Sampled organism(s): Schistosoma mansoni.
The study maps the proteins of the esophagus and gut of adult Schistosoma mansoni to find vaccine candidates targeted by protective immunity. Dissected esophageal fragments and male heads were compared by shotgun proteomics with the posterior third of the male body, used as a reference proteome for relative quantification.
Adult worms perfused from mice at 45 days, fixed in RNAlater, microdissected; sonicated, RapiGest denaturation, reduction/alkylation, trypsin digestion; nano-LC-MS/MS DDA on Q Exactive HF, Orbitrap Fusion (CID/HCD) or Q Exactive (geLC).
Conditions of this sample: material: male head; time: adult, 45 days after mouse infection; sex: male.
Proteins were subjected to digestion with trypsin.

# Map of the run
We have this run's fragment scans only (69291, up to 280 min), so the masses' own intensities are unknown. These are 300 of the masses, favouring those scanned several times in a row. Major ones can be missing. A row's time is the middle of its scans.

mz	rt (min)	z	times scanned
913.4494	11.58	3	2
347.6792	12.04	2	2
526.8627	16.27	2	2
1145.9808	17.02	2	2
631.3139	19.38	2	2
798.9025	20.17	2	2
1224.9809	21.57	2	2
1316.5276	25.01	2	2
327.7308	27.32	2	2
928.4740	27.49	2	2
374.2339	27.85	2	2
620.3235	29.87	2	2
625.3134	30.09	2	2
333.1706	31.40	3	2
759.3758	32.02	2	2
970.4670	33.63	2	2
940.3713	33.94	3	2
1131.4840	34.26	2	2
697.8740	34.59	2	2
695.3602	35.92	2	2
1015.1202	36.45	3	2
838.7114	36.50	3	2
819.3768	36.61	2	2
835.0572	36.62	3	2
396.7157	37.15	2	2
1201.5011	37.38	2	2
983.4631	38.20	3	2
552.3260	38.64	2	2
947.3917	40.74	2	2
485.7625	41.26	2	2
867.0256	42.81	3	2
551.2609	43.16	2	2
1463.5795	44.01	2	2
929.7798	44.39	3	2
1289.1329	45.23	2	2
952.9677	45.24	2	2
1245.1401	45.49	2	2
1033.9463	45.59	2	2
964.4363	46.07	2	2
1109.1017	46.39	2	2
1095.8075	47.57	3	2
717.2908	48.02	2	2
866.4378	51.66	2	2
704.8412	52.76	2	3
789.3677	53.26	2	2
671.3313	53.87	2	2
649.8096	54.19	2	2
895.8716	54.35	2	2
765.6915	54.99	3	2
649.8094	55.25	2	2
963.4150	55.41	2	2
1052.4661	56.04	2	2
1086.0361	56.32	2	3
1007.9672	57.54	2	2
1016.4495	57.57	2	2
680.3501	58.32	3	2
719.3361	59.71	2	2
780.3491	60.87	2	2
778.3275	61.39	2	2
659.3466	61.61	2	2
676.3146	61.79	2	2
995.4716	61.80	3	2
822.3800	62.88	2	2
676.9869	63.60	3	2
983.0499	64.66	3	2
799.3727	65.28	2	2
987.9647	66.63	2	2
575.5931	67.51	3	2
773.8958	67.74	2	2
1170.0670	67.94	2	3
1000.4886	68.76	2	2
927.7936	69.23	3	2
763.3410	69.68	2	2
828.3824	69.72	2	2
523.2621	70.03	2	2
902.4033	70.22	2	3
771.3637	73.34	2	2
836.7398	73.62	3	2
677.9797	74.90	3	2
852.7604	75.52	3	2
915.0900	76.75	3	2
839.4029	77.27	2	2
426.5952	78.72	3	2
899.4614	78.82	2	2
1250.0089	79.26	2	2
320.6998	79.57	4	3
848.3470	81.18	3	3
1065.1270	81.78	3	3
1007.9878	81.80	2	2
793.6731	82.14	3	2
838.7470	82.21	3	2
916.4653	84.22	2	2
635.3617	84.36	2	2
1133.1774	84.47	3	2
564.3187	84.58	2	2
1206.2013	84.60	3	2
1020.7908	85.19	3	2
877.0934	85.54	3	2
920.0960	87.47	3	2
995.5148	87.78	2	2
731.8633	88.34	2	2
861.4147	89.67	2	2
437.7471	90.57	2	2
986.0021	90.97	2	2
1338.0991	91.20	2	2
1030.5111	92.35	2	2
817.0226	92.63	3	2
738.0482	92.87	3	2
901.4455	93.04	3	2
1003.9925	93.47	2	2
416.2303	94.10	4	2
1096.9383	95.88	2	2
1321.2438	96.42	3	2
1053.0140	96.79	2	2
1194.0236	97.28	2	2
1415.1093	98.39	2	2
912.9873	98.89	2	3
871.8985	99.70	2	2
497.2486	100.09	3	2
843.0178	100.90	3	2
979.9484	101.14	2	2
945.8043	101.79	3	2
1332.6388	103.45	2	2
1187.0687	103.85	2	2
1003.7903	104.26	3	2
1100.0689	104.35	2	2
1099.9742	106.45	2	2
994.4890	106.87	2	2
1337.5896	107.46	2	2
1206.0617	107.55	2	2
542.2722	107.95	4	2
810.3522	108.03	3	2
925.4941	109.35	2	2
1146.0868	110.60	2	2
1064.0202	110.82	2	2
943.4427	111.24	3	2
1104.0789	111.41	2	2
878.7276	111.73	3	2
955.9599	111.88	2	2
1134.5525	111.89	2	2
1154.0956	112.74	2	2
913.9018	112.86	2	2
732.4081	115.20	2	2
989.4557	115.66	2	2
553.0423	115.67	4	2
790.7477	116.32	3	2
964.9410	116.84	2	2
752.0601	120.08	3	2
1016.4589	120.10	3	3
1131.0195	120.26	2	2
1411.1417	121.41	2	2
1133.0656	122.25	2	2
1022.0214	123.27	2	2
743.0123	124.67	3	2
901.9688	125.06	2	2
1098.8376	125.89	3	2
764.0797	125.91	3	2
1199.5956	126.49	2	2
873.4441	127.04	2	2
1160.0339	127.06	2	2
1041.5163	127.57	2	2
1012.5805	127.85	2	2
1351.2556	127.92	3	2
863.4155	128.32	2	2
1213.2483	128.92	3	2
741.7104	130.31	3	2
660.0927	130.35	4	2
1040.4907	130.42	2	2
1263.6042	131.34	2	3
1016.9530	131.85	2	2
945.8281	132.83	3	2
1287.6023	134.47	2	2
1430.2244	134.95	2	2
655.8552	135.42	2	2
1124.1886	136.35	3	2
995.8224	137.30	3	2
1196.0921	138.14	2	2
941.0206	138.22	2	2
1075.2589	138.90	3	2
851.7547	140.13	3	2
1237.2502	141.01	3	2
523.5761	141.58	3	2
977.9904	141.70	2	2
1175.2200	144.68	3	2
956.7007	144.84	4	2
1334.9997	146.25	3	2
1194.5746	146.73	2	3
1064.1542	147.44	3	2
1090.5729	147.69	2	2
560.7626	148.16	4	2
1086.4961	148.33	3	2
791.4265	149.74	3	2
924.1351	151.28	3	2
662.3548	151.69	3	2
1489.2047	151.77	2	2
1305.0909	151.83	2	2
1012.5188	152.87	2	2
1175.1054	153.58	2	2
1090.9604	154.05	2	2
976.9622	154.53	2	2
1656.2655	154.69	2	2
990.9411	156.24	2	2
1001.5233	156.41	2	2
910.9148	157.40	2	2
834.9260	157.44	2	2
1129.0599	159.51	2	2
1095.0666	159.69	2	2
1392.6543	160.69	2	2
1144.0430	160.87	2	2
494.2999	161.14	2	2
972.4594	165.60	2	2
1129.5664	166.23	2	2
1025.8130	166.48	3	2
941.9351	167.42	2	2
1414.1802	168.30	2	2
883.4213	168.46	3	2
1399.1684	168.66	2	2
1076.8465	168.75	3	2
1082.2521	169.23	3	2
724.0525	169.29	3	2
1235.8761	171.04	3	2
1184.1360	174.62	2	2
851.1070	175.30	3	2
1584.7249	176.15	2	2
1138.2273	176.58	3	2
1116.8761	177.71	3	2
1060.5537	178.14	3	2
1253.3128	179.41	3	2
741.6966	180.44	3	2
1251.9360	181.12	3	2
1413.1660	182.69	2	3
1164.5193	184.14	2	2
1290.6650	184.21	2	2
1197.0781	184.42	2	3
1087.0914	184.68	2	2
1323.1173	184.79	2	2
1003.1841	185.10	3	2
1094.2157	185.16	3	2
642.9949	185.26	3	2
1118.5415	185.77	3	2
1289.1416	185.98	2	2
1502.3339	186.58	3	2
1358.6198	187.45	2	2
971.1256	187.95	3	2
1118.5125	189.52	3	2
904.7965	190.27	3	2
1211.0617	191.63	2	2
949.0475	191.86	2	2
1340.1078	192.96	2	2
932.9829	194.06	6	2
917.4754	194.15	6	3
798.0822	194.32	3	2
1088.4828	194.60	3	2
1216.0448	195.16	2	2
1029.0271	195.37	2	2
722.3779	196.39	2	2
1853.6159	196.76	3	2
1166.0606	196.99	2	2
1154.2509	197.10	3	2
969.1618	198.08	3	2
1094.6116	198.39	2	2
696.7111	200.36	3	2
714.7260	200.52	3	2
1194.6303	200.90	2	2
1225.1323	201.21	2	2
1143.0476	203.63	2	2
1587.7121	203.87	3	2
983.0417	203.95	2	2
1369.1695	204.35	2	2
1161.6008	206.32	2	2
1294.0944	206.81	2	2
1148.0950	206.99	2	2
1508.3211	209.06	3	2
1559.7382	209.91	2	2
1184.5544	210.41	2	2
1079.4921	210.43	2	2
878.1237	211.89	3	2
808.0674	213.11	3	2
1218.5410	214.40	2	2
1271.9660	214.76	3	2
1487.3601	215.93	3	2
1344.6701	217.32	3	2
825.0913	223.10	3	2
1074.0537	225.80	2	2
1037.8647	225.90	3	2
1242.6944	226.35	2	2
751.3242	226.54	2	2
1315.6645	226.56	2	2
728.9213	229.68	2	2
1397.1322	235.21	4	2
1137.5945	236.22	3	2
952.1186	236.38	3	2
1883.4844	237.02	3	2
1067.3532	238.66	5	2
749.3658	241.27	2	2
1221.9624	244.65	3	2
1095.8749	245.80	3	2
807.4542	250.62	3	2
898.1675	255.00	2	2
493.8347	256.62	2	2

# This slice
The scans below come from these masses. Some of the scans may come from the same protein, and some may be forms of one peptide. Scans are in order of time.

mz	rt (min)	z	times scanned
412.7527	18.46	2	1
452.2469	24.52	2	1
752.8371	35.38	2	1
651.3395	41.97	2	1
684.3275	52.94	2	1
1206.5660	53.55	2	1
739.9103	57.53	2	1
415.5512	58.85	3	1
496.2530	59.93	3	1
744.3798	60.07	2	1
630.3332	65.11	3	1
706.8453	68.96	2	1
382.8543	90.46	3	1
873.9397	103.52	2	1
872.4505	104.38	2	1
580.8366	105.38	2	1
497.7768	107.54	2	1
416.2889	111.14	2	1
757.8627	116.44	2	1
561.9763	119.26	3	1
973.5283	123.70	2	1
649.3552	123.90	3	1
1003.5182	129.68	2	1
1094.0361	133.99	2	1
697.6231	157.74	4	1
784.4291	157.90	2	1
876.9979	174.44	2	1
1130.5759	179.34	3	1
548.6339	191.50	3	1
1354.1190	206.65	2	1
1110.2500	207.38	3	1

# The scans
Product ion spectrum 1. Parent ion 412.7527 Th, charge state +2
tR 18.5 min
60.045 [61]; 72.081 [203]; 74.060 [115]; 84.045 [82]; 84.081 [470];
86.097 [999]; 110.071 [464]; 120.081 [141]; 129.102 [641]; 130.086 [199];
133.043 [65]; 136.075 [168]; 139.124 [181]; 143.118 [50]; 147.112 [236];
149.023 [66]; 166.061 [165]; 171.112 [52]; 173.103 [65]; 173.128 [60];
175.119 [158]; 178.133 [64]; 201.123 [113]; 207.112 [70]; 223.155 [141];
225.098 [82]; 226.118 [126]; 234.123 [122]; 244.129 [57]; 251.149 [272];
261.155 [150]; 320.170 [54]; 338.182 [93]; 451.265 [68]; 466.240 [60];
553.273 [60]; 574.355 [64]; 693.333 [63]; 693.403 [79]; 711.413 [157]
Peak labels: [(86.097, "imm. L/I"), (129.102, "y1-H2O"), (84.081, "imm. K-NH3"), (110.071, "imm. H"), (251.149, "b2"), (147.112, "y1"), (130.086, "y1-NH3"), (711.413, "y6"), (261.155, "y2"), (223.155, "a2"), (201.123, "int(SL)"), (338.182, "b3"), (225.098, "int(HS)"), (693.403, "y6-H2O"), (451.265, "b4"), (574.355, "y5"), (60.045, "imm. S"), (173.128, "int(SL-CO)"), (244.129, "y2-NH3"), (320.170, "b3-H2O")]
Candidates, best first:
1) LHSLLNK (prob. 80%)
2) LHSLINK (prob. 20%)
These differ only by I and L, which have the same mass.
Source protein: RPN13_C domain-containing protein (A0A5K4FC42)

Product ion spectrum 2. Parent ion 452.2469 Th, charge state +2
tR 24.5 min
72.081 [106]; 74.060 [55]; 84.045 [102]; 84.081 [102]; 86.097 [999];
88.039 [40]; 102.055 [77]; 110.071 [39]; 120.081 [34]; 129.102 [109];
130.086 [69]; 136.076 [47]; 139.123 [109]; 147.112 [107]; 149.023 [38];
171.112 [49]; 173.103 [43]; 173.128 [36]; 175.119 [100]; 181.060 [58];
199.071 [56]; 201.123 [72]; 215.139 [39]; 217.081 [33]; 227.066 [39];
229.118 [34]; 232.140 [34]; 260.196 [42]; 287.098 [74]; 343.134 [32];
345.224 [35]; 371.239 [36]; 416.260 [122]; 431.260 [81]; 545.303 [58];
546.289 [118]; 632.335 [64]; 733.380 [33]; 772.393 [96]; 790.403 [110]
Peak labels: [(86.097, "imm. L/I"), (416.260, "y4"), (790.403, "y8"), (84.045, "imm. E-H2O"), (175.119, "y1"), (772.393, "y8-H2O"), (102.055, "imm. E"), (632.335, "y6"), (545.303, "y5"), (199.071, "int(SE-H2O)"), (74.060, "imm. T"), (171.112, "b2"), (345.224, "y3"), (232.140, "y2"), (217.081, "int(SE)"), (733.380, "y7")]
Candidates, best first:
1) IGTSEAIGR (prob. 99%)
Source protein: Synaptotagmin (A0A3Q0KTW8)

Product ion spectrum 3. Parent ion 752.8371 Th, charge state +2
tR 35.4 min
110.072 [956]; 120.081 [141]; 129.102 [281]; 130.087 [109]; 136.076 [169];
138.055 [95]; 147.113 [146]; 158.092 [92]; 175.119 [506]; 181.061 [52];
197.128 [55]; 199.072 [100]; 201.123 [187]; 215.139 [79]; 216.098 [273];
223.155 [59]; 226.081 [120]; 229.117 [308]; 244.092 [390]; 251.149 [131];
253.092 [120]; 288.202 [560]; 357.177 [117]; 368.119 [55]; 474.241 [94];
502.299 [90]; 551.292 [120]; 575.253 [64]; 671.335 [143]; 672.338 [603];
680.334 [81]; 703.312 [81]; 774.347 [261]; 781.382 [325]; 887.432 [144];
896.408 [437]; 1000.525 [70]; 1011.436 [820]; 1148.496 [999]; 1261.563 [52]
Peak labels: [(1148.496, "y9"), (110.072, "imm. H"), (1011.436, "y8"), (175.119, "y1"), (896.408, "y7"), (244.092, "b2"), (781.382, "y6"), (216.098, "a2"), (120.081, "imm. F"), (251.149, "int(LH)"), (253.092, "int(HD)"), (226.081, "b2-H2O"), (551.292, "y4"), (357.177, "b3"), (158.092, "y1-NH3"), (680.334, "y5"), (223.155, "int(LH-CO)"), (368.119, "int(HDD)")]
Candidates, best first:
1) NELHDDTEQTFR (prob. 99%)
Source protein: UBX domain-containing protein 4 (A0A3Q0KDE0)

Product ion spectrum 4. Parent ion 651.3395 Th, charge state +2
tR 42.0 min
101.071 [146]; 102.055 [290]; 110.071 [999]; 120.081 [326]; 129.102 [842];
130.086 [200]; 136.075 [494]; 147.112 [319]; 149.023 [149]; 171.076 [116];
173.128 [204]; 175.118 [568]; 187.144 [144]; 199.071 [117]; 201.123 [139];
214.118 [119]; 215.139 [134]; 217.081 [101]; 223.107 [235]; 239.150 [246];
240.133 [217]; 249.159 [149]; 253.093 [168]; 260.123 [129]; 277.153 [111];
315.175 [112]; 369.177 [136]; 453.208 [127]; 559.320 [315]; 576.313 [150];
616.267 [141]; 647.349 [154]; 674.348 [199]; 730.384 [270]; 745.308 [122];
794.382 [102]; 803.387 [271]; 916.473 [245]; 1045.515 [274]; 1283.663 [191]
Peak labels: [(175.118, "y1"), (559.320, "y5"), (102.055, "imm. E"), (1045.515, "y9"), (803.387, "y7"), (239.150, "b2-H2O"), (916.473, "y8"), (240.133, "b2-NH3"), (674.348, "y6"), (101.071, "a1"), (369.177, "b3-NH3")]
Candidates, best first:
1) QKEIEDALAER (prob. 99%)
Source protein: UBX domain-containing protein 4 (A0A3Q0KDE0)
Likely co-fragmented peptide: HDSLYESESIM(+15.99)AGTDRK (3+, m/z 652.30): y1 147.112, b2 253.093, b4 453.208, y5 576.313, y6 647.349, y7 794.382

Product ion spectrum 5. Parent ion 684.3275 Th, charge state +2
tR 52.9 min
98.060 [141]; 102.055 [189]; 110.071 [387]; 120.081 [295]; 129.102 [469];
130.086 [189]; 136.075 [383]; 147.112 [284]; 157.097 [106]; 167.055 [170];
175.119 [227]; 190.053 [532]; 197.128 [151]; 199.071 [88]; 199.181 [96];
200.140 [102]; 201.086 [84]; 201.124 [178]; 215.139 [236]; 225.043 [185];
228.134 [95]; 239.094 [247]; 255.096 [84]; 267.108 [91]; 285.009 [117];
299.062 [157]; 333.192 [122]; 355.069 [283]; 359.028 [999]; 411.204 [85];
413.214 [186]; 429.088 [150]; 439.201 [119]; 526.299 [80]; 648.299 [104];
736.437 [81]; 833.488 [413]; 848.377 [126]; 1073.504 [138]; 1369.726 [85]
Peak labels: [(190.053, "b1"), (129.102, "y1-H2O"), (833.488, "y7"), (110.071, "imm. H"), (147.112, "y1"), (102.055, "imm. E"), (130.086, "y1-NH3"), (413.214, "y3"), (255.096, "b2-CH4SO"), (736.437, "y6"), (526.299, "y4")]
Candidates, best first:
1) (+42.01)-M(+15.99)ESEPPIIHEK (prob. 99%)
Source protein: Synaptotagmin (A0A3Q0KTW8)

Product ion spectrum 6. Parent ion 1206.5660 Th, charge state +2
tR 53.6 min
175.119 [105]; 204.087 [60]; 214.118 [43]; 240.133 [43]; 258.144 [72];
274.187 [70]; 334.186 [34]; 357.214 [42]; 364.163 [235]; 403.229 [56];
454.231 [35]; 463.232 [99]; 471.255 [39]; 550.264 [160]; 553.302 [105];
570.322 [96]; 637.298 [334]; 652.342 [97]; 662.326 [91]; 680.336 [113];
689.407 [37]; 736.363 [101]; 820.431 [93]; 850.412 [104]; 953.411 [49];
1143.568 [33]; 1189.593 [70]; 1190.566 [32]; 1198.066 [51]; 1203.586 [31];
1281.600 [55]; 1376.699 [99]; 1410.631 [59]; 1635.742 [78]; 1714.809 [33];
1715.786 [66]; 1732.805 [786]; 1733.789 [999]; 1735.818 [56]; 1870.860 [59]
Peak labels: [(1732.805, "y16"), (680.336, "b7"), (175.119, "y1"), (652.342, "a7"), (662.326, "b7-H2O"), (1635.742, "y15"), (274.187, "y2"), (1410.631, "y13"), (403.229, "y3"), (1281.600, "y12"), (953.411, "y9"), (334.186, "int(PVH)")]
Candidates, best first:
1) TSGTPVHPPQESLQSSSSSDEVR (prob. 90%)
Source protein: UBX domain-containing protein 4 (A0A3Q0KDE0)

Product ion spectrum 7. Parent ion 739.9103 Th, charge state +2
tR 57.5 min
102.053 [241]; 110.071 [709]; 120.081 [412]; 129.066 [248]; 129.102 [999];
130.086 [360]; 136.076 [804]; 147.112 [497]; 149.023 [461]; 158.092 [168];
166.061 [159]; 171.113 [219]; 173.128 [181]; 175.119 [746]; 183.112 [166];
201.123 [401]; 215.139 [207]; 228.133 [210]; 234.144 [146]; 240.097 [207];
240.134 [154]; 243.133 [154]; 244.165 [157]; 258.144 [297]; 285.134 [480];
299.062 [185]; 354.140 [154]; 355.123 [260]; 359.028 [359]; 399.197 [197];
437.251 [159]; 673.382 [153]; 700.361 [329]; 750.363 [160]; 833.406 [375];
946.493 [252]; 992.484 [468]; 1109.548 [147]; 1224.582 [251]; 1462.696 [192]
Peak labels: [(129.102, "y1-H2O"), (110.071, "imm. H"), (147.112, "y1"), (285.134, "b2"), (992.484, "b8"), (120.081, "imm. F"), (130.086, "y1-NH3"), (258.144, "y2-NH3"), (102.053, "imm. E"), (750.363, "b6")]
Candidates, best first:
1) FHQSHIIELVQK (prob. 90%)
Source protein: N(6)-L-threonylcarbamoyladenine synthase (G4V968)
Likely co-fragmented peptide: QQDYIC(+57.02)HVYVR (2+, m/z 740.86): y1 175.119, y3 437.251, y5 673.382, y6 833.406, y7 946.493, y9 1224.582

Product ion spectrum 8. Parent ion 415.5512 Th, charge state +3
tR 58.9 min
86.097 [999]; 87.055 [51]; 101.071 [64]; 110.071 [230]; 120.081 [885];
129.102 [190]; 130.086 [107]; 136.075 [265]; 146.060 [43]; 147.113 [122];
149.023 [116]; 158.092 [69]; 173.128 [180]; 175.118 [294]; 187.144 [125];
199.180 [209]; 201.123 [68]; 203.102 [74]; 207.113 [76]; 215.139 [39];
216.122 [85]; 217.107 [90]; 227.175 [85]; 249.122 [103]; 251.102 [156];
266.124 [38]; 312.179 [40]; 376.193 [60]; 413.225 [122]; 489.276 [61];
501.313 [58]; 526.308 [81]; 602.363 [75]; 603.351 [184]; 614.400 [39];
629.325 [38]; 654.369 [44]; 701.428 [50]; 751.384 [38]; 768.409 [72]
Peak labels: [(86.097, "imm. L/I"), (120.081, "imm. F"), (175.118, "y1"), (110.071, "imm. H"), (173.128, "int(SL-CO)"), (187.144, "int(LT-CO)"), (413.225, "y3"), (249.122, "a2"), (526.308, "y4"), (207.113, "y3^2+"), (768.409, "y6"), (158.092, "y1-NH3"), (201.123, "int(SL)"), (101.071, "imm. Q"), (376.193, "y6-NH3^2+"), (87.055, "imm. N"), (654.369, "y5"), (312.179, "y2"), (215.139, "int(LT)"), (751.384, "y6-NH3")]
Candidates, best first:
1) FESLNQLTHR (prob. 99%)
Source protein: RPN13_C domain-containing protein (A0A5K4FC42)

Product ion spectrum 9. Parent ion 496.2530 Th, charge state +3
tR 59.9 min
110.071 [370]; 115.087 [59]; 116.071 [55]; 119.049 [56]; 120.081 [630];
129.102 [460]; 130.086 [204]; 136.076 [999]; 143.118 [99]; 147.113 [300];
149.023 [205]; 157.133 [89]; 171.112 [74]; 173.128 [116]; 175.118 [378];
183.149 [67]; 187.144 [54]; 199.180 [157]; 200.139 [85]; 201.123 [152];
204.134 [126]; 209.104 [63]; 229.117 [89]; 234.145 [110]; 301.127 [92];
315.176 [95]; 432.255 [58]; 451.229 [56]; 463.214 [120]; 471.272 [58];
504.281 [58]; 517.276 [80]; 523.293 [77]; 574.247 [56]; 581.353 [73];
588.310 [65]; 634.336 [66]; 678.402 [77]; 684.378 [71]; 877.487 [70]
Peak labels: [(136.076, "imm. Y"), (129.102, "y1-H2O"), (147.113, "y1"), (130.086, "y1-NH3"), (204.134, "y2"), (463.214, "y5"), (634.336, "b5"), (471.272, "b4"), (574.247, "y6-NH3")]
Candidates, best first:
1) KGWVYVYQSGDGK (prob. 90%)
Source protein: RPN13_C domain-containing protein (A0A5K4FC42)

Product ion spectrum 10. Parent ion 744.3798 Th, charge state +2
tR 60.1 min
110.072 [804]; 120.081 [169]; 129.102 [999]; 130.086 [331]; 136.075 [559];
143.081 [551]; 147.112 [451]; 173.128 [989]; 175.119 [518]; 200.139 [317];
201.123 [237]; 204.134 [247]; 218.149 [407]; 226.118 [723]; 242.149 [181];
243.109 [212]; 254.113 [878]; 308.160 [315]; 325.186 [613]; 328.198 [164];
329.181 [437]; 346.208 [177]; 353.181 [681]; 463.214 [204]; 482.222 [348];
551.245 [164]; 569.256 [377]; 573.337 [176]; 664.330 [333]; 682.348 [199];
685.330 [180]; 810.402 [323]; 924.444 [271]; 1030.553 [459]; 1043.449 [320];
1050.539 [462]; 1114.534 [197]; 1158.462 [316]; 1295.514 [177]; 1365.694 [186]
Peak labels: [(129.102, "y1-H2O"), (136.075, "imm. Y"), (147.112, "y1"), (130.086, "y1-NH3"), (204.134, "y2"), (463.214, "y5")]
Candidates, best first:
1) KGWVYVYQSGDGK at M+1 (prob. 50%)
Source protein: RPN13_C domain-containing protein (A0A5K4FC42), if the peptide is right

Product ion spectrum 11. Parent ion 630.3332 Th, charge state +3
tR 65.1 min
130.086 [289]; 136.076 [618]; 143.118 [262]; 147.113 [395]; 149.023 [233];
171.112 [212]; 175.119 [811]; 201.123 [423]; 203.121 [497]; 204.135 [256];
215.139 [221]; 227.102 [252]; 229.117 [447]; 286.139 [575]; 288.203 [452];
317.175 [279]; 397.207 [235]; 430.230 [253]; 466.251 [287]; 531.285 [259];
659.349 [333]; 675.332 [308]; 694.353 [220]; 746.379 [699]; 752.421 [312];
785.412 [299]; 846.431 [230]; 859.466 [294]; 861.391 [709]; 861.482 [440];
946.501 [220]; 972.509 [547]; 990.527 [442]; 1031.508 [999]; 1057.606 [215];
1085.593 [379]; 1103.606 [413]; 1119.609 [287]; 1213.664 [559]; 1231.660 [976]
Peak labels: [(1231.660, "b10"), (175.119, "b3-H2O^2+"), (1213.664, "b10-H2O"), (972.509, "b8-H2O"), (990.527, "b8"), (1103.606, "b9"), (1085.593, "b9-H2O"), (752.421, "b6"), (204.135, "y2"), (430.230, "y4")]
Candidates, best first:
1) RPIAQWHTLQPMPEKG (prob. 90%)
Source protein: Synaptotagmin (A0A3Q0KTW8)

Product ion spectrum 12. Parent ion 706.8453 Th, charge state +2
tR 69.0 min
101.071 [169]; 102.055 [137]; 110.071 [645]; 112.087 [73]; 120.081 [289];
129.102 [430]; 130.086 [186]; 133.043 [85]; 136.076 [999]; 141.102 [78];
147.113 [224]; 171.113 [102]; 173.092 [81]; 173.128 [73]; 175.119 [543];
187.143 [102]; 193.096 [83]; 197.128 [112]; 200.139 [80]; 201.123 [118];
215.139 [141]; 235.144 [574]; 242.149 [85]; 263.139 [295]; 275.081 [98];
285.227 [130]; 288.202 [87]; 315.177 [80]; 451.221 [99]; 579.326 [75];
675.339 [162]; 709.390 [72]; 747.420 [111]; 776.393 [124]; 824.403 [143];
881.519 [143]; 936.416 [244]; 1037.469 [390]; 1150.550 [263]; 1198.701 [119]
Peak labels: [(136.076, "imm. Y"), (235.144, "a2"), (175.119, "y1"), (1037.469, "y9"), (263.139, "b2"), (1150.550, "y10"), (936.416, "y8"), (101.071, "imm. Q"), (675.339, "y6"), (215.139, "int(IT)"), (776.393, "y7"), (197.128, "int(IT-H2O)"), (187.143, "int(IT-CO)"), (171.113, "int(GL)"), (242.149, "int(LQ)"), (133.043, "imm. C(cam)"), (112.087, "imm. R-NH3")]
Candidates, best first:
1) YVITC(+57.02)TGLQSDR (prob. 99%)
Source protein: L-2-hydroxyglutarate dehydrogenase, mitochondrial (G4LWL6)

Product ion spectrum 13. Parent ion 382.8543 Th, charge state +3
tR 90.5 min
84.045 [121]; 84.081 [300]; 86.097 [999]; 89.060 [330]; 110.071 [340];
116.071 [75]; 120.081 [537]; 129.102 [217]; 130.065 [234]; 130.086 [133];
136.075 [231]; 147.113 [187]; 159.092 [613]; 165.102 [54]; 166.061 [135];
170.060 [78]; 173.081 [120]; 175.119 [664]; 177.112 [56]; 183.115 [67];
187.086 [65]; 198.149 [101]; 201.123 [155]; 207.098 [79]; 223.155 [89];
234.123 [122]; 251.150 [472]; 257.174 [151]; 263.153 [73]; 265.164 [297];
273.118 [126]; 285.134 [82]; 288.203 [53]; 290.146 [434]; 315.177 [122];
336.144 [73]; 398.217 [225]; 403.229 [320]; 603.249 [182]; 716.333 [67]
Peak labels: [(86.097, "imm. L/I"), (175.119, "y1"), (159.092, "imm. W"), (120.081, "imm. F"), (251.150, "b2"), (290.146, "y2"), (110.071, "imm. H"), (403.229, "y3"), (398.217, "b3"), (273.118, "y2-NH3"), (223.155, "a2"), (285.134, "int(HF)")]
Candidates, best first:
1) LHFC(+57.02)WIDR (prob. 99%)
Source protein: RPN13_C domain-containing protein (A0A5K4FC42)

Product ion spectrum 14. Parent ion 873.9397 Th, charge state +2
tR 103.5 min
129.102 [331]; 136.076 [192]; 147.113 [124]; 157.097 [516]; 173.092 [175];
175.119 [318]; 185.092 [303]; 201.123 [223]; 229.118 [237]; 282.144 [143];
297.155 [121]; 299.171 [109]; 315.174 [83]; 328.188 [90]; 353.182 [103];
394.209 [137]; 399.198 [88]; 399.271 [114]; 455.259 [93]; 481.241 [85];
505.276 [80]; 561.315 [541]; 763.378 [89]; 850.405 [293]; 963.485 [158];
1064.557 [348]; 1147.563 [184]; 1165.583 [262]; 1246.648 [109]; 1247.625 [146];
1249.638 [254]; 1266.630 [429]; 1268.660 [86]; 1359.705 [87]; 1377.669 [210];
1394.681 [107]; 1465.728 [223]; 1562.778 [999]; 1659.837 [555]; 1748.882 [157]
Peak labels: [(1562.778, "y14"), (1659.837, "y15"), (561.315, "y4"), (157.097, "a2"), (1266.630, "y11"), (175.119, "y1"), (185.092, "b2"), (850.405, "y7"), (1165.583, "y10"), (201.123, "int(LS)"), (1465.728, "y13"), (1377.669, "y12-NH3"), (1147.563, "y10-H2O"), (963.485, "y8"), (282.144, "b3"), (394.209, "int(PPAQ)"), (297.155, "int(PAQ)"), (1394.681, "y12"), (353.182, "b4"), (763.378, "y6"), (481.241, "b5")]
Candidates, best first:
1) SPPAQTTTLSSDWLSR (prob. 99%)
Source protein: RPN13_C domain-containing protein (A0A5K4FC42)

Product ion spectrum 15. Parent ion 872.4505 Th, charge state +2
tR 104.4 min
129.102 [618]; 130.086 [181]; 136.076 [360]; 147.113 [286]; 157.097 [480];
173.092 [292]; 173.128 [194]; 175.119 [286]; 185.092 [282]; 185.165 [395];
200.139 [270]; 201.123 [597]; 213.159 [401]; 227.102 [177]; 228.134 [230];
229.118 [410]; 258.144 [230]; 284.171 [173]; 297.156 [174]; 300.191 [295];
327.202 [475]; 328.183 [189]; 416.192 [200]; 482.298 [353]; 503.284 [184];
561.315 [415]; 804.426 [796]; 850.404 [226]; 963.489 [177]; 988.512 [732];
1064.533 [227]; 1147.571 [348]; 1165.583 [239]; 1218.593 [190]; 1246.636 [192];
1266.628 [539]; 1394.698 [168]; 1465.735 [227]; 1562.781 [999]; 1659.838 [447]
Peak labels: [(804.426, "y7"), (988.512, "y9"), (129.102, "y1-H2O"), (327.202, "b3"), (213.159, "b2"), (185.165, "a2"), (147.113, "y1"), (258.144, "y2-H2O"), (416.192, "int(PGFN)"), (503.284, "y4"), (130.086, "y1-NH3")]
Candidates, best first:
1) IVNLSNDPSPGFNIEK (prob. 90%)
Source protein: N(6)-L-threonylcarbamoyladenine synthase (G4V968)

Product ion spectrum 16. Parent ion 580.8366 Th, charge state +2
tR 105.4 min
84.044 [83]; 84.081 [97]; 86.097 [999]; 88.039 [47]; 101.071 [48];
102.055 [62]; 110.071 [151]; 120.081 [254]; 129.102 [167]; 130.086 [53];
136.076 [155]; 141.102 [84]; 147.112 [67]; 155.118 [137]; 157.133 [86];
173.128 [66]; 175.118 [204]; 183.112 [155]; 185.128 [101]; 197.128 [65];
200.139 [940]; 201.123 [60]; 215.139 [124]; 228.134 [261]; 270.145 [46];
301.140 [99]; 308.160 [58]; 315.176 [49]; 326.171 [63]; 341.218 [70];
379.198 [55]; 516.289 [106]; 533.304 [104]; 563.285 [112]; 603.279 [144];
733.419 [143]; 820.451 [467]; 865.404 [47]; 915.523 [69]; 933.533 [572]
Peak labels: [(86.097, "imm. L/I"), (200.139, "a2"), (933.533, "y9"), (820.451, "y8"), (228.134, "b2"), (175.118, "y1"), (183.112, "int(LS-H2O)"), (733.419, "y7"), (533.304, "y5"), (341.218, "b3"), (915.523, "y9-H2O"), (173.128, "int(LS-CO)"), (201.123, "int(LS)")]
Candidates, best first:
1) NILSSISTGIR (prob. 99%)
Source protein: RPN13_C domain-containing protein (A0A5K4FC42)

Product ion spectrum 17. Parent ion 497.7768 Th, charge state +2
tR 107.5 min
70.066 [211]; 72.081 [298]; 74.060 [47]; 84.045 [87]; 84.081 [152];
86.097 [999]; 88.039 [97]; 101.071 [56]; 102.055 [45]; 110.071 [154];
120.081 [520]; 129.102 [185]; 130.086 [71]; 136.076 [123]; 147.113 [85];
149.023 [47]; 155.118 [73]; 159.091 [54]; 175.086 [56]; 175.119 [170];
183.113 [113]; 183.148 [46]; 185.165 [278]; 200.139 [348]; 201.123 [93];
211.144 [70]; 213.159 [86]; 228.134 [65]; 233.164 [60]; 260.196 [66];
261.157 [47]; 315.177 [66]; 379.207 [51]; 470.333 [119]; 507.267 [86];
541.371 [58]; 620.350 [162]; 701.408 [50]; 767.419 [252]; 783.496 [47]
Peak labels: [(86.097, "imm. L/I"), (120.081, "imm. F"), (200.139, "a2"), (767.419, "y6"), (175.119, "y1"), (620.350, "y5"), (84.045, "imm. Q-NH3"), (507.267, "y4"), (228.134, "b2"), (233.164, "int(LF-CO)"), (101.071, "imm. Q"), (379.207, "y3"), (261.157, "int(LF)")]
Candidates, best first:
1) NLFLQGFR (prob. 99%)
Source protein: UBX domain-containing protein 4 (A0A3Q0KDE0)

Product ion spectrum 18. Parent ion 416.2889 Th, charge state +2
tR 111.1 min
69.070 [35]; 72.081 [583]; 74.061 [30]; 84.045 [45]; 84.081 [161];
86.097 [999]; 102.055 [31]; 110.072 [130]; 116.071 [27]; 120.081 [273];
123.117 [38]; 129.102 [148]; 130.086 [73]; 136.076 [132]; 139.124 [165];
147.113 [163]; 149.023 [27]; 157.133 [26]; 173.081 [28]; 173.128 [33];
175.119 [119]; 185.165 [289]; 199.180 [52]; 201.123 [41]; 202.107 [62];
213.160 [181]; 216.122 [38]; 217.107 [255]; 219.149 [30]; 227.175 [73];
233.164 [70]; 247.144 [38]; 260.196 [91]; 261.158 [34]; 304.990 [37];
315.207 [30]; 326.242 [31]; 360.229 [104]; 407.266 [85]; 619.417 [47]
Peak labels: [(86.097, "imm. L/I"), (72.081, "imm. V"), (185.165, "a2"), (120.081, "imm. F"), (213.160, "b2"), (147.113, "y1"), (84.081, "imm. K-NH3"), (129.102, "y1-H2O"), (360.229, "int(LVF)"), (260.196, "y2"), (407.266, "y3"), (227.175, "int(LL)"), (130.086, "y1-NH3"), (233.164, "int(FI-CO)"), (199.180, "int(LL-CO)"), (619.417, "y5"), (247.144, "int(VF)"), (261.158, "int(FI)"), (326.242, "b3"), (219.149, "int(VF-CO)")]
Candidates, best first:
1) VLLVFIK (prob. 99%)
Source protein: UBX domain-containing protein 4 (A0A3Q0KDE0)

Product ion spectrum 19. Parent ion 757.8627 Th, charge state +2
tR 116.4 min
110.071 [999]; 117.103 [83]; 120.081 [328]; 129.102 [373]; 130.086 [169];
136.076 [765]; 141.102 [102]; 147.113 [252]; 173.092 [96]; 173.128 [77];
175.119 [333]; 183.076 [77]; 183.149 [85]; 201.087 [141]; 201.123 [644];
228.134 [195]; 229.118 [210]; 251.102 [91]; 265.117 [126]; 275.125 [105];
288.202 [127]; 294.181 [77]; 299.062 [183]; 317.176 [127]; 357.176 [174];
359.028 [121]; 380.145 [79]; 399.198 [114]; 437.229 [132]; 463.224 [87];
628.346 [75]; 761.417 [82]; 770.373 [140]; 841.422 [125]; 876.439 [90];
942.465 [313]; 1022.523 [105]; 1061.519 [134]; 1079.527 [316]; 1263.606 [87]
Peak labels: [(136.076, "imm. Y"), (175.119, "y1"), (120.081, "imm. F"), (876.439, "y8"), (761.417, "y7"), (183.076, "b2-NH3")]
Candidates, best first:
1) AQEYFDLSLGESR (prob. 90%)
Source protein: L-2-hydroxyglutarate dehydrogenase, mitochondrial (G4LWL6)

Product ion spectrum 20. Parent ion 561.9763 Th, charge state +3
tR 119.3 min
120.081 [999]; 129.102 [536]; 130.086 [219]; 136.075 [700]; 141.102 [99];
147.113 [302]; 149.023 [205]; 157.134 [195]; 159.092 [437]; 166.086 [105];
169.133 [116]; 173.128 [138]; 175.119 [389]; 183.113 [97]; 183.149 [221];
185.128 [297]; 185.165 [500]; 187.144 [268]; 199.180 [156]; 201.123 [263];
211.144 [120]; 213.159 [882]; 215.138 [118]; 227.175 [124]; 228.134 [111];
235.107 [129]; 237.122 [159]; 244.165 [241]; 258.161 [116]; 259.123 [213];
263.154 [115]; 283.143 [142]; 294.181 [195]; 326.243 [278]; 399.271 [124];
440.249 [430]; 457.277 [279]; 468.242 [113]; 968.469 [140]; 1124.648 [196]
Peak labels: [(120.081, "imm. F"), (129.102, "y1-H2O"), (440.249, "b4-NH3"), (147.113, "y1"), (457.277, "b4"), (130.086, "y1-NH3"), (294.181, "y2")]
Candidates, best first:
1) KTLNPVFNETFVFK (prob. 60%)
Source protein: Synaptotagmin (A0A3Q0KTW8), if the peptide is right

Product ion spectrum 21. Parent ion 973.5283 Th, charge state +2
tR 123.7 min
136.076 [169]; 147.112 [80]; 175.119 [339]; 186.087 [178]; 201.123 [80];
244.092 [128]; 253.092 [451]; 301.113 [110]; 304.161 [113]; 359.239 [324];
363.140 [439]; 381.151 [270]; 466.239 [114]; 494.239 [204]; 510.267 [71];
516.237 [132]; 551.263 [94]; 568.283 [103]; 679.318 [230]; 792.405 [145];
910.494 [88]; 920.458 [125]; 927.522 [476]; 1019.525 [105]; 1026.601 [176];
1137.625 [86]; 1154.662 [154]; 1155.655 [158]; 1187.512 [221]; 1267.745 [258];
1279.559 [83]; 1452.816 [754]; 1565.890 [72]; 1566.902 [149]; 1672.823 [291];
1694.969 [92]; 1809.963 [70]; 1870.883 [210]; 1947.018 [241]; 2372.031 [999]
Peak labels: [(1452.816, "y14"), (927.522, "y9"), (253.092, "b2"), (363.140, "b3-H2O"), (175.119, "y1"), (359.239, "y3"), (381.151, "b3"), (1267.745, "y12"), (679.318, "b6"), (494.239, "b4"), (186.087, "int(GQ)"), (1026.601, "y10"), (1154.662, "y11"), (792.405, "b7"), (244.092, "int(DQ)"), (920.458, "b8"), (466.239, "a4"), (1019.525, "b9"), (551.263, "b5"), (910.494, "y9-NH3"), (1137.625, "y11-NH3"), (1565.890, "y15"), (510.267, "b9^2+")]
Candidates, best first:
1) HDQIGQIQVPLGSVDLAR (prob. 99%)
Source protein: Synaptotagmin (A0A3Q0KTW8)

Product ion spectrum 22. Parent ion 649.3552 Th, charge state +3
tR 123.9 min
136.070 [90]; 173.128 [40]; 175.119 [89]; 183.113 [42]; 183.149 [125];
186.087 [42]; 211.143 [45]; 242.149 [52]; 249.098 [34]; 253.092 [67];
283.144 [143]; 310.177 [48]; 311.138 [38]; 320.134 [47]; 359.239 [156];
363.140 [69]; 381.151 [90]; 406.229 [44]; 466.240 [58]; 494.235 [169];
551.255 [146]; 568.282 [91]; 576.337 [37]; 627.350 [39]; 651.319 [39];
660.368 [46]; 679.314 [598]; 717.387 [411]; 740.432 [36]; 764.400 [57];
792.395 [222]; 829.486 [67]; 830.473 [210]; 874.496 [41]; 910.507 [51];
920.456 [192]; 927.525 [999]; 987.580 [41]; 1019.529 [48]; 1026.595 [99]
Same neutral mass as scan 21, in a different charge state and at about the same time. The peaks in common include scan 21's b6, b7, b8, b9, y1, y3, y9 and y10.
Peak labels: [(927.525, "y9"), (679.314, "b6"), (717.387, "y7"), (792.395, "b7"), (830.473, "y8"), (920.456, "b8"), (494.235, "b4"), (359.239, "y3"), (551.255, "b5"), (183.149, "int(PL-CO)"), (1026.595, "y10"), (381.151, "b3"), (175.119, "y1"), (363.140, "b3-H2O"), (253.092, "b2"), (466.240, "a4"), (764.400, "a7"), (242.149, "int(QI)"), (1019.529, "b9"), (660.368, "y6"), (211.143, "int(PL)"), (186.087, "int(GQ)"), (651.319, "a6")]
Candidates, best first:
1) HDQIGQIQVPLGSVDLAR (prob. 99%)
Source protein: Synaptotagmin (A0A3Q0KTW8)
Likely co-fragmented peptide: YFLGLQGITTGK (2+, m/z 649.36): b2 311.138, y4 406.229, y6 576.337, y9 874.496, y10 987.580

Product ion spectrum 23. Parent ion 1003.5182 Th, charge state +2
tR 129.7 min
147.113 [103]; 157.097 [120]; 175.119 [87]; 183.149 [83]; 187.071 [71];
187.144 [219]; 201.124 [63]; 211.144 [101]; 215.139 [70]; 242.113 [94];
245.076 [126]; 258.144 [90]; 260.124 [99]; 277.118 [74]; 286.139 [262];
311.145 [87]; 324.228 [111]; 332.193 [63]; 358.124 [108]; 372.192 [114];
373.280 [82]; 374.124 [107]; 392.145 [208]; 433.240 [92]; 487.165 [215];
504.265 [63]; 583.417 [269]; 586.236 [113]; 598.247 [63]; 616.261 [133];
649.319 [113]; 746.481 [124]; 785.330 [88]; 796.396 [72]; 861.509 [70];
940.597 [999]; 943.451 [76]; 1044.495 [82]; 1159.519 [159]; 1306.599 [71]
Peak labels: [(583.417, "y5"), (286.139, "b3"), (746.481, "y6"), (157.097, "b2"), (324.228, "int(PIL)"), (147.113, "y1"), (258.144, "a3"), (373.280, "y3"), (861.509, "y7")]
Candidates, best first:
1) VGEISETSENVDYPILIK (prob. 90%)
Source protein: L-2-hydroxyglutarate dehydrogenase, mitochondrial (G4LWL6)

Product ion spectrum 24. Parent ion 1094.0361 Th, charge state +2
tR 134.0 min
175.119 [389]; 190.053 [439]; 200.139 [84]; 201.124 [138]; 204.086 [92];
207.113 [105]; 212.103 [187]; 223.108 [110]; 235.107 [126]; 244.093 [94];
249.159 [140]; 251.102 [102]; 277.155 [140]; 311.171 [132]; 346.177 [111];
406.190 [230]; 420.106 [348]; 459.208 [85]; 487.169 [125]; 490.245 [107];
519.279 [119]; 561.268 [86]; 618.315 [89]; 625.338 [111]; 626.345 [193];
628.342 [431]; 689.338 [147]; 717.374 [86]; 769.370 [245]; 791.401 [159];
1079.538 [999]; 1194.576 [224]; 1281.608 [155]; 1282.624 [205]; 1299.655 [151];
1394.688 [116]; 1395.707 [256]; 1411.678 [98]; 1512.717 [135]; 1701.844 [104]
Peak labels: [(1079.538, "y10"), (769.370, "y7"), (406.190, "y4"), (249.159, "a2"), (277.155, "b2"), (311.171, "int(VPN)"), (519.279, "y5"), (346.177, "b3-H2O"), (618.315, "y12^2+"), (561.268, "int(PNVSY)")]
Candidates, best first:
1) LYSFAQQNGVPNVSYISGDK (prob. 90%)
Source protein: L-2-hydroxyglutarate dehydrogenase, mitochondrial (G4LWL6)

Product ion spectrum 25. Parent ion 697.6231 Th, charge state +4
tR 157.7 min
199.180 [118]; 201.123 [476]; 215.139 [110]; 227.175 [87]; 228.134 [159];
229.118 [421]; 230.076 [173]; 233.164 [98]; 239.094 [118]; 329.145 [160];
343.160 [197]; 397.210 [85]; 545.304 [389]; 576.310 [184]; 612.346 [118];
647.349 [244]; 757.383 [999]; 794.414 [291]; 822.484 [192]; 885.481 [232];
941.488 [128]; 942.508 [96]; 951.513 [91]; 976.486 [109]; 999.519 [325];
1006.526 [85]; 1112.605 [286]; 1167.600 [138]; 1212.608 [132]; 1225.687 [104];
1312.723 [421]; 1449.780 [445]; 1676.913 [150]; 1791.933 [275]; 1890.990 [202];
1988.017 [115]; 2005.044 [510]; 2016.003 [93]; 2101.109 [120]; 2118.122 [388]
Peak labels: [(757.383, "y6"), (2005.044, "y17"), (201.123, "a2"), (1449.780, "y12"), (1312.723, "y11"), (229.118, "b2"), (545.304, "y4"), (2118.122, "y18"), (999.519, "y8"), (1112.605, "y9"), (1791.933, "y15"), (885.481, "y7"), (1890.990, "y16"), (343.160, "int(LND)"), (230.076, "int(ND)"), (329.145, "int(NDV)"), (228.134, "int(LN)"), (1676.913, "y14"), (2101.109, "y18-NH3"), (199.180, "int(LL-CO)"), (1988.017, "y17-NH3"), (1225.687, "y10"), (227.175, "int(LL)")]
Candidates, best first:
1) VELNDVLNVDNLHSLLNKPDIQER (prob. 99%)
Source protein: RPN13_C domain-containing protein (A0A5K4FC42)

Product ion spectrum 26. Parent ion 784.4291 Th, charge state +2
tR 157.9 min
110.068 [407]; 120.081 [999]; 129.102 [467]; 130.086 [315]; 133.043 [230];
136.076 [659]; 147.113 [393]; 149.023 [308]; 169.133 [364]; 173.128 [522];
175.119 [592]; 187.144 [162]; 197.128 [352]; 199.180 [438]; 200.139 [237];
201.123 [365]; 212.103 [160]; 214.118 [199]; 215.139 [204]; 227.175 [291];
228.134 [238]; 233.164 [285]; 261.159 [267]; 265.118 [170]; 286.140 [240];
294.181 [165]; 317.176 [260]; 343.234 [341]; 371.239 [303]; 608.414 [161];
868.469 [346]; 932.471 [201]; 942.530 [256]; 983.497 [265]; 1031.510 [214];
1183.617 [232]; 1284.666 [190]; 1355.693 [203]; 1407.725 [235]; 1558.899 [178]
Peak labels: [(120.081, "imm. F"), (129.102, "y1-H2O"), (199.180, "a2"), (147.113, "y1"), (130.086, "y1-NH3"), (227.175, "b2"), (1031.510, "y8"), (294.181, "y2")]
Candidates, best first:
1) ILNPVFNETFVFK (prob. 90%)
Source protein: a variant or close relative of Synaptotagmin (A0A3Q0KTW8)

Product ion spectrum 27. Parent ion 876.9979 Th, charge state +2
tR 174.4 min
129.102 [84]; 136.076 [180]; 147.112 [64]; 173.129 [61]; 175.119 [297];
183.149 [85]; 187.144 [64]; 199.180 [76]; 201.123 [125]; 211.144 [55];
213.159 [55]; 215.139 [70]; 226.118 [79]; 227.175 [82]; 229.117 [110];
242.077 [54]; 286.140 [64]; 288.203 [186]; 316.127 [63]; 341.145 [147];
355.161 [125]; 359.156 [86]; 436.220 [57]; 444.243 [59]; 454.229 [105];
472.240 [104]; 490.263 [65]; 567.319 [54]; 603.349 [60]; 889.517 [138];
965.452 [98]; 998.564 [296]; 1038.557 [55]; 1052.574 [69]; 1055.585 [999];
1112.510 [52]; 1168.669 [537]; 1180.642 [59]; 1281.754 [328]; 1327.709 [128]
Peak labels: [(1055.585, "y10"), (1168.669, "y11"), (1281.754, "y12"), (175.119, "y1"), (998.564, "y9"), (201.123, "a2"), (355.161, "b4-H2O"), (229.117, "b2"), (454.229, "b5-H2O"), (472.240, "b5"), (359.156, "int(DGSV)"), (227.175, "int(LL)"), (199.180, "int(LL-CO)"), (490.263, "y4"), (286.140, "b3"), (603.349, "y5"), (444.243, "a5"), (1038.557, "y10-NH3"), (213.159, "int(VL)"), (567.319, "b6-H2O")]
Candidates, best first:
1) LDGSVLLGPNAILSLDR (prob. 99%)
Source protein: L-2-hydroxyglutarate dehydrogenase, mitochondrial (G4LWL6)

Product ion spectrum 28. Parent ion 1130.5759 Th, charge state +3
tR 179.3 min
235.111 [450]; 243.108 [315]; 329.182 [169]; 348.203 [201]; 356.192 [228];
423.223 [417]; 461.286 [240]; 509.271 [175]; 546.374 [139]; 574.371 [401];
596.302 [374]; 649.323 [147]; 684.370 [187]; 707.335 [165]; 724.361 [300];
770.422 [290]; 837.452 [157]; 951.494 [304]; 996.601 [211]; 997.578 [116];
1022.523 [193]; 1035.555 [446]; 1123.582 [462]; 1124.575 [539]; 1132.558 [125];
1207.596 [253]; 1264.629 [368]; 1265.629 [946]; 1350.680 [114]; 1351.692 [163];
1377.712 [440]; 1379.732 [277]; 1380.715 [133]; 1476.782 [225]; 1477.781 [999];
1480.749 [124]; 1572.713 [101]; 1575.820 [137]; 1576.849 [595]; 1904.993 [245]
Peak labels: [(1124.575, "prec-H2O^3+"), (1123.582, "y10"), (423.223, "int(PPLD)"), (574.371, "b5"), (596.302, "y5"), (951.494, "y8"), (724.361, "y6"), (461.286, "b4"), (996.601, "b9"), (348.203, "int(LPH)"), (1022.523, "y9"), (509.271, "y4"), (329.182, "int(NIT)"), (707.335, "y6-NH3"), (1351.692, "y12 isotope"), (837.452, "y7"), (649.323, "int(PPLDPE)"), (546.374, "a5"), (1575.820, "y14-NH3"), (1350.680, "y12")]
Candidates, best first:
1) LLPHLPPLDPESASTNDLENITANIQSSQFK (prob. 90%)
Source protein: RPN13_C domain-containing protein (A0A5K4FC42)
Likely co-fragmented peptide: NQITNLVVIGGDGSLTGANLFR (2+, m/z 1130.11): b2 243.108, b3 356.192, b6 684.370, y10 1035.555, y13 1264.629, y14 1377.712, y15 1476.782

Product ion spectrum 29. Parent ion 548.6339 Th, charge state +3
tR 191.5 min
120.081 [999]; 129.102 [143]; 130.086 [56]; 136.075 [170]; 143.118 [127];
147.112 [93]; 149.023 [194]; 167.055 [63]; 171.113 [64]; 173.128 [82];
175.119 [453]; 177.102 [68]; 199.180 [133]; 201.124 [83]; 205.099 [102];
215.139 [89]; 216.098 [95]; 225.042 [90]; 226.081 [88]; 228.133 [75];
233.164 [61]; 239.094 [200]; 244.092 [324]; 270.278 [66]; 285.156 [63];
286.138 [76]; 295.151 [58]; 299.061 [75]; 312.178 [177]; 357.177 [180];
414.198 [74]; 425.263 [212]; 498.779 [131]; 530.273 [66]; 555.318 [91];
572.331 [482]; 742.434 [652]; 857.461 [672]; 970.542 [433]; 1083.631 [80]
Peak labels: [(120.081, "imm. F"), (857.461, "y7"), (742.434, "y6"), (572.331, "y4"), (175.119, "y1"), (970.542, "y8"), (244.092, "int(NE)"), (425.263, "y3"), (357.177, "int(INE)"), (312.178, "y2"), (143.118, "int(GI-CO)"), (205.099, "b2"), (216.098, "int(NE-CO)"), (226.081, "int(NE-H2O)"), (1083.631, "y9"), (286.138, "int(IDG)"), (228.133, "int(IN)"), (414.198, "int(GINE)"), (177.102, "a2"), (171.113, "int(GI)"), (285.156, "int(GIN)"), (295.151, "y2-NH3")]
Candidates, best first:
1) FGINEIIDGLFIHR (prob. 99%)
Source protein: L-2-hydroxyglutarate dehydrogenase, mitochondrial (G4LWL6)

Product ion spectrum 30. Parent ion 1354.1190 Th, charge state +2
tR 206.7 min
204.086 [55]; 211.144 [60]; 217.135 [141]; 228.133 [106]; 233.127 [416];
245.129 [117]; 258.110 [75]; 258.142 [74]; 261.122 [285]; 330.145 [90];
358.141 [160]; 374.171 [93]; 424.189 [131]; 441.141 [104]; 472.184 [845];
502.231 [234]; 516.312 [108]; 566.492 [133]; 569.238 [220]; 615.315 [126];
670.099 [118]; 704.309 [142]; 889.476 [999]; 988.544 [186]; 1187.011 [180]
Peak labels: [(889.476, "y7"), (472.184, "b4"), (233.127, "int(PY-CO)"), (261.122, "int(PY)"), (502.231, "int(PFEQ)"), (569.238, "b5"), (988.544, "y8"), (358.141, "b3"), (217.135, "int(PF-CO)"), (615.315, "int(PFEQI)"), (245.129, "int(PF)"), (516.312, "y4"), (228.133, "int(LN)"), (374.171, "int(PFE)"), (330.145, "a3"), (258.110, "int(EQ)"), (258.142, "y2-NH3")]
Candidates, best first:
1) C(+39.99)TLNPYYNESFAFEVPFEQIQK (prob. 40%)
Source protein: Synaptotagmin (A0A3Q0KTW8), if the peptide is right

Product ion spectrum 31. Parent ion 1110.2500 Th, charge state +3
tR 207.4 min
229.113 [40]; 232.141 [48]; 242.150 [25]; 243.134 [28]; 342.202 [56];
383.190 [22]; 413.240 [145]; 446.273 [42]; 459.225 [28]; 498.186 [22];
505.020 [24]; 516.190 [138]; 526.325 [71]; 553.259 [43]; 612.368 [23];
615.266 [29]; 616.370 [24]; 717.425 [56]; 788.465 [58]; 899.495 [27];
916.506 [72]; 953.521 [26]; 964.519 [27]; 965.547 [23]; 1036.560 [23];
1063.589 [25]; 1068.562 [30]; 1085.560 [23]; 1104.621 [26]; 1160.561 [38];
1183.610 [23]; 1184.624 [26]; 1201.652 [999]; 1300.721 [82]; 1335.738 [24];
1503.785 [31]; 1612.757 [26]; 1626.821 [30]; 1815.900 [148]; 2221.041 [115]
Peak labels: [(1201.652, "y12"), (1815.900, "y18"), (413.240, "b4"), (1300.721, "y13"), (916.506, "y9"), (526.325, "b5"), (788.465, "y8"), (342.202, "b3"), (717.425, "y7"), (232.141, "y2"), (446.273, "y4"), (1068.562, "b11-H2O"), (615.266, "int(PSESDV)"), (899.495, "y9-NH3"), (1184.624, "y12-NH3"), (1104.621, "y11"), (616.370, "y6")]
Candidates, best first:
1) DILALLSM(+15.99)GVGLGSGLPSESDVPSTQATAVTIGR (prob. 90%)
Source protein: RPN13_C domain-containing protein (A0A5K4FC42)

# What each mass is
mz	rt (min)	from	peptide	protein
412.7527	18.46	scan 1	LHSLLNK (I or L uncertain)	RPN13_C domain-containing protein (A0A5K4FC42)
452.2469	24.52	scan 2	IGTSEAIGR	Synaptotagmin (A0A3Q0KTW8)
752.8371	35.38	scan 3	NELHDDTEQTFR	UBX domain-containing protein 4 (A0A3Q0KDE0)
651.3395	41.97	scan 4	QKEIEDALAER	UBX domain-containing protein 4 (A0A3Q0KDE0)
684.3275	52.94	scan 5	(+42.01)-M(+15.99)ESEPPIIHEK	Synaptotagmin (A0A3Q0KTW8)
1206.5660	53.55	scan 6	TSGTPVHPPQESLQSSSSSDEVR	UBX domain-containing protein 4 (A0A3Q0KDE0)
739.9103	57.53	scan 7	FHQSHIIELVQK	N(6)-L-threonylcarbamoyladenine synthase (G4V968)
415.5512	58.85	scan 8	FESLNQLTHR	RPN13_C domain-containing protein (A0A5K4FC42)
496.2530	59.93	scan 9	KGWVYVYQSGDGK	RPN13_C domain-containing protein (A0A5K4FC42)
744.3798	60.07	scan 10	KGWVYVYQSGDGK at M+1 (only a guess)	RPN13_C domain-containing protein (A0A5K4FC42), if the peptide is right
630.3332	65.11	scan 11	RPIAQWHTLQPMPEKG	Synaptotagmin (A0A3Q0KTW8)
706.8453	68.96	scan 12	YVITC(+57.02)TGLQSDR	L-2-hydroxyglutarate dehydrogenase, mitochondrial (G4LWL6)
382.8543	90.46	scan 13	LHFC(+57.02)WIDR	RPN13_C domain-containing protein (A0A5K4FC42)
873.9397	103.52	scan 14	SPPAQTTTLSSDWLSR	RPN13_C domain-containing protein (A0A5K4FC42)
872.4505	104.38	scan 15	IVNLSNDPSPGFNIEK	N(6)-L-threonylcarbamoyladenine synthase (G4V968)
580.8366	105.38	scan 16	NILSSISTGIR	RPN13_C domain-containing protein (A0A5K4FC42)
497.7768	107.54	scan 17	NLFLQGFR	UBX domain-containing protein 4 (A0A3Q0KDE0)
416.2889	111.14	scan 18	VLLVFIK	UBX domain-containing protein 4 (A0A3Q0KDE0)
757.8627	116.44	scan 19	AQEYFDLSLGESR	L-2-hydroxyglutarate dehydrogenase, mitochondrial (G4LWL6)
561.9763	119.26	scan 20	KTLNPVFNETFVFK (uncertain)	Synaptotagmin (A0A3Q0KTW8), if the peptide is right
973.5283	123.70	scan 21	HDQIGQIQVPLGSVDLAR	Synaptotagmin (A0A3Q0KTW8)
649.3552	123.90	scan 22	HDQIGQIQVPLGSVDLAR	Synaptotagmin (A0A3Q0KTW8)
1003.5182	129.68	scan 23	VGEISETSENVDYPILIK	L-2-hydroxyglutarate dehydrogenase, mitochondrial (G4LWL6)
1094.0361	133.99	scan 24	LYSFAQQNGVPNVSYISGDK	L-2-hydroxyglutarate dehydrogenase, mitochondrial (G4LWL6)
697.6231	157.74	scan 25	VELNDVLNVDNLHSLLNKPDIQER	RPN13_C domain-containing protein (A0A5K4FC42)
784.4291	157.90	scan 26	ILNPVFNETFVFK	a variant or close relative of Synaptotagmin (A0A3Q0KTW8)
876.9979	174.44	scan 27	LDGSVLLGPNAILSLDR	L-2-hydroxyglutarate dehydrogenase, mitochondrial (G4LWL6)
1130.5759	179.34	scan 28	LLPHLPPLDPESASTNDLENITANIQSSQFK	RPN13_C domain-containing protein (A0A5K4FC42)
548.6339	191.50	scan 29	FGINEIIDGLFIHR	L-2-hydroxyglutarate dehydrogenase, mitochondrial (G4LWL6)
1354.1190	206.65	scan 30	C(+39.99)TLNPYYNESFAFEVPFEQIQK (only a guess)	Synaptotagmin (A0A3Q0KTW8), if the peptide is right
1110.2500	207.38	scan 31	DILALLSM(+15.99)GVGLGSGLPSESDVPSTQATAVTIGR	RPN13_C domain-containing protein (A0A5K4FC42)

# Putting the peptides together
- Scans 1, 8, 9, 13, 14, 16, 25, 28 and 31: 9 peptides of RPN13_C domain-containing protein (A0A5K4FC42). These scans cover residues 41-61, 126-185, 242-252 and 260-314 of its 420 residues. Scan 10 may belong here too.
- Scans 2, 5, 11, 21, 22 and 26: 5 peptides of Synaptotagmin (A0A3Q0KTW8) or of its close relatives. Scans 20 and 30 may belong here too.
- Scans 3, 4, 6, 17 and 18: 5 peptides of UBX domain-containing protein 4 (A0A3Q0KDE0). These scans cover residues 21-27, 126-137, 209-219, 258-280 and 335-342 of its 486 residues.
- Scans 7 and 15: 2 peptides of N(6)-L-threonylcarbamoyladenine synthase (G4V968). These scans cover residues 49-60 and 168-183 of its 337 residues.
- Scans 12, 19, 23, 24, 27 and 29: 6 peptides of L-2-hydroxyglutarate dehydrogenase, mitochondrial (G4LWL6). These scans cover residues 130-149, 197-214, 233-244, 298-314, 346-359 and 436-448 of its 451 residues.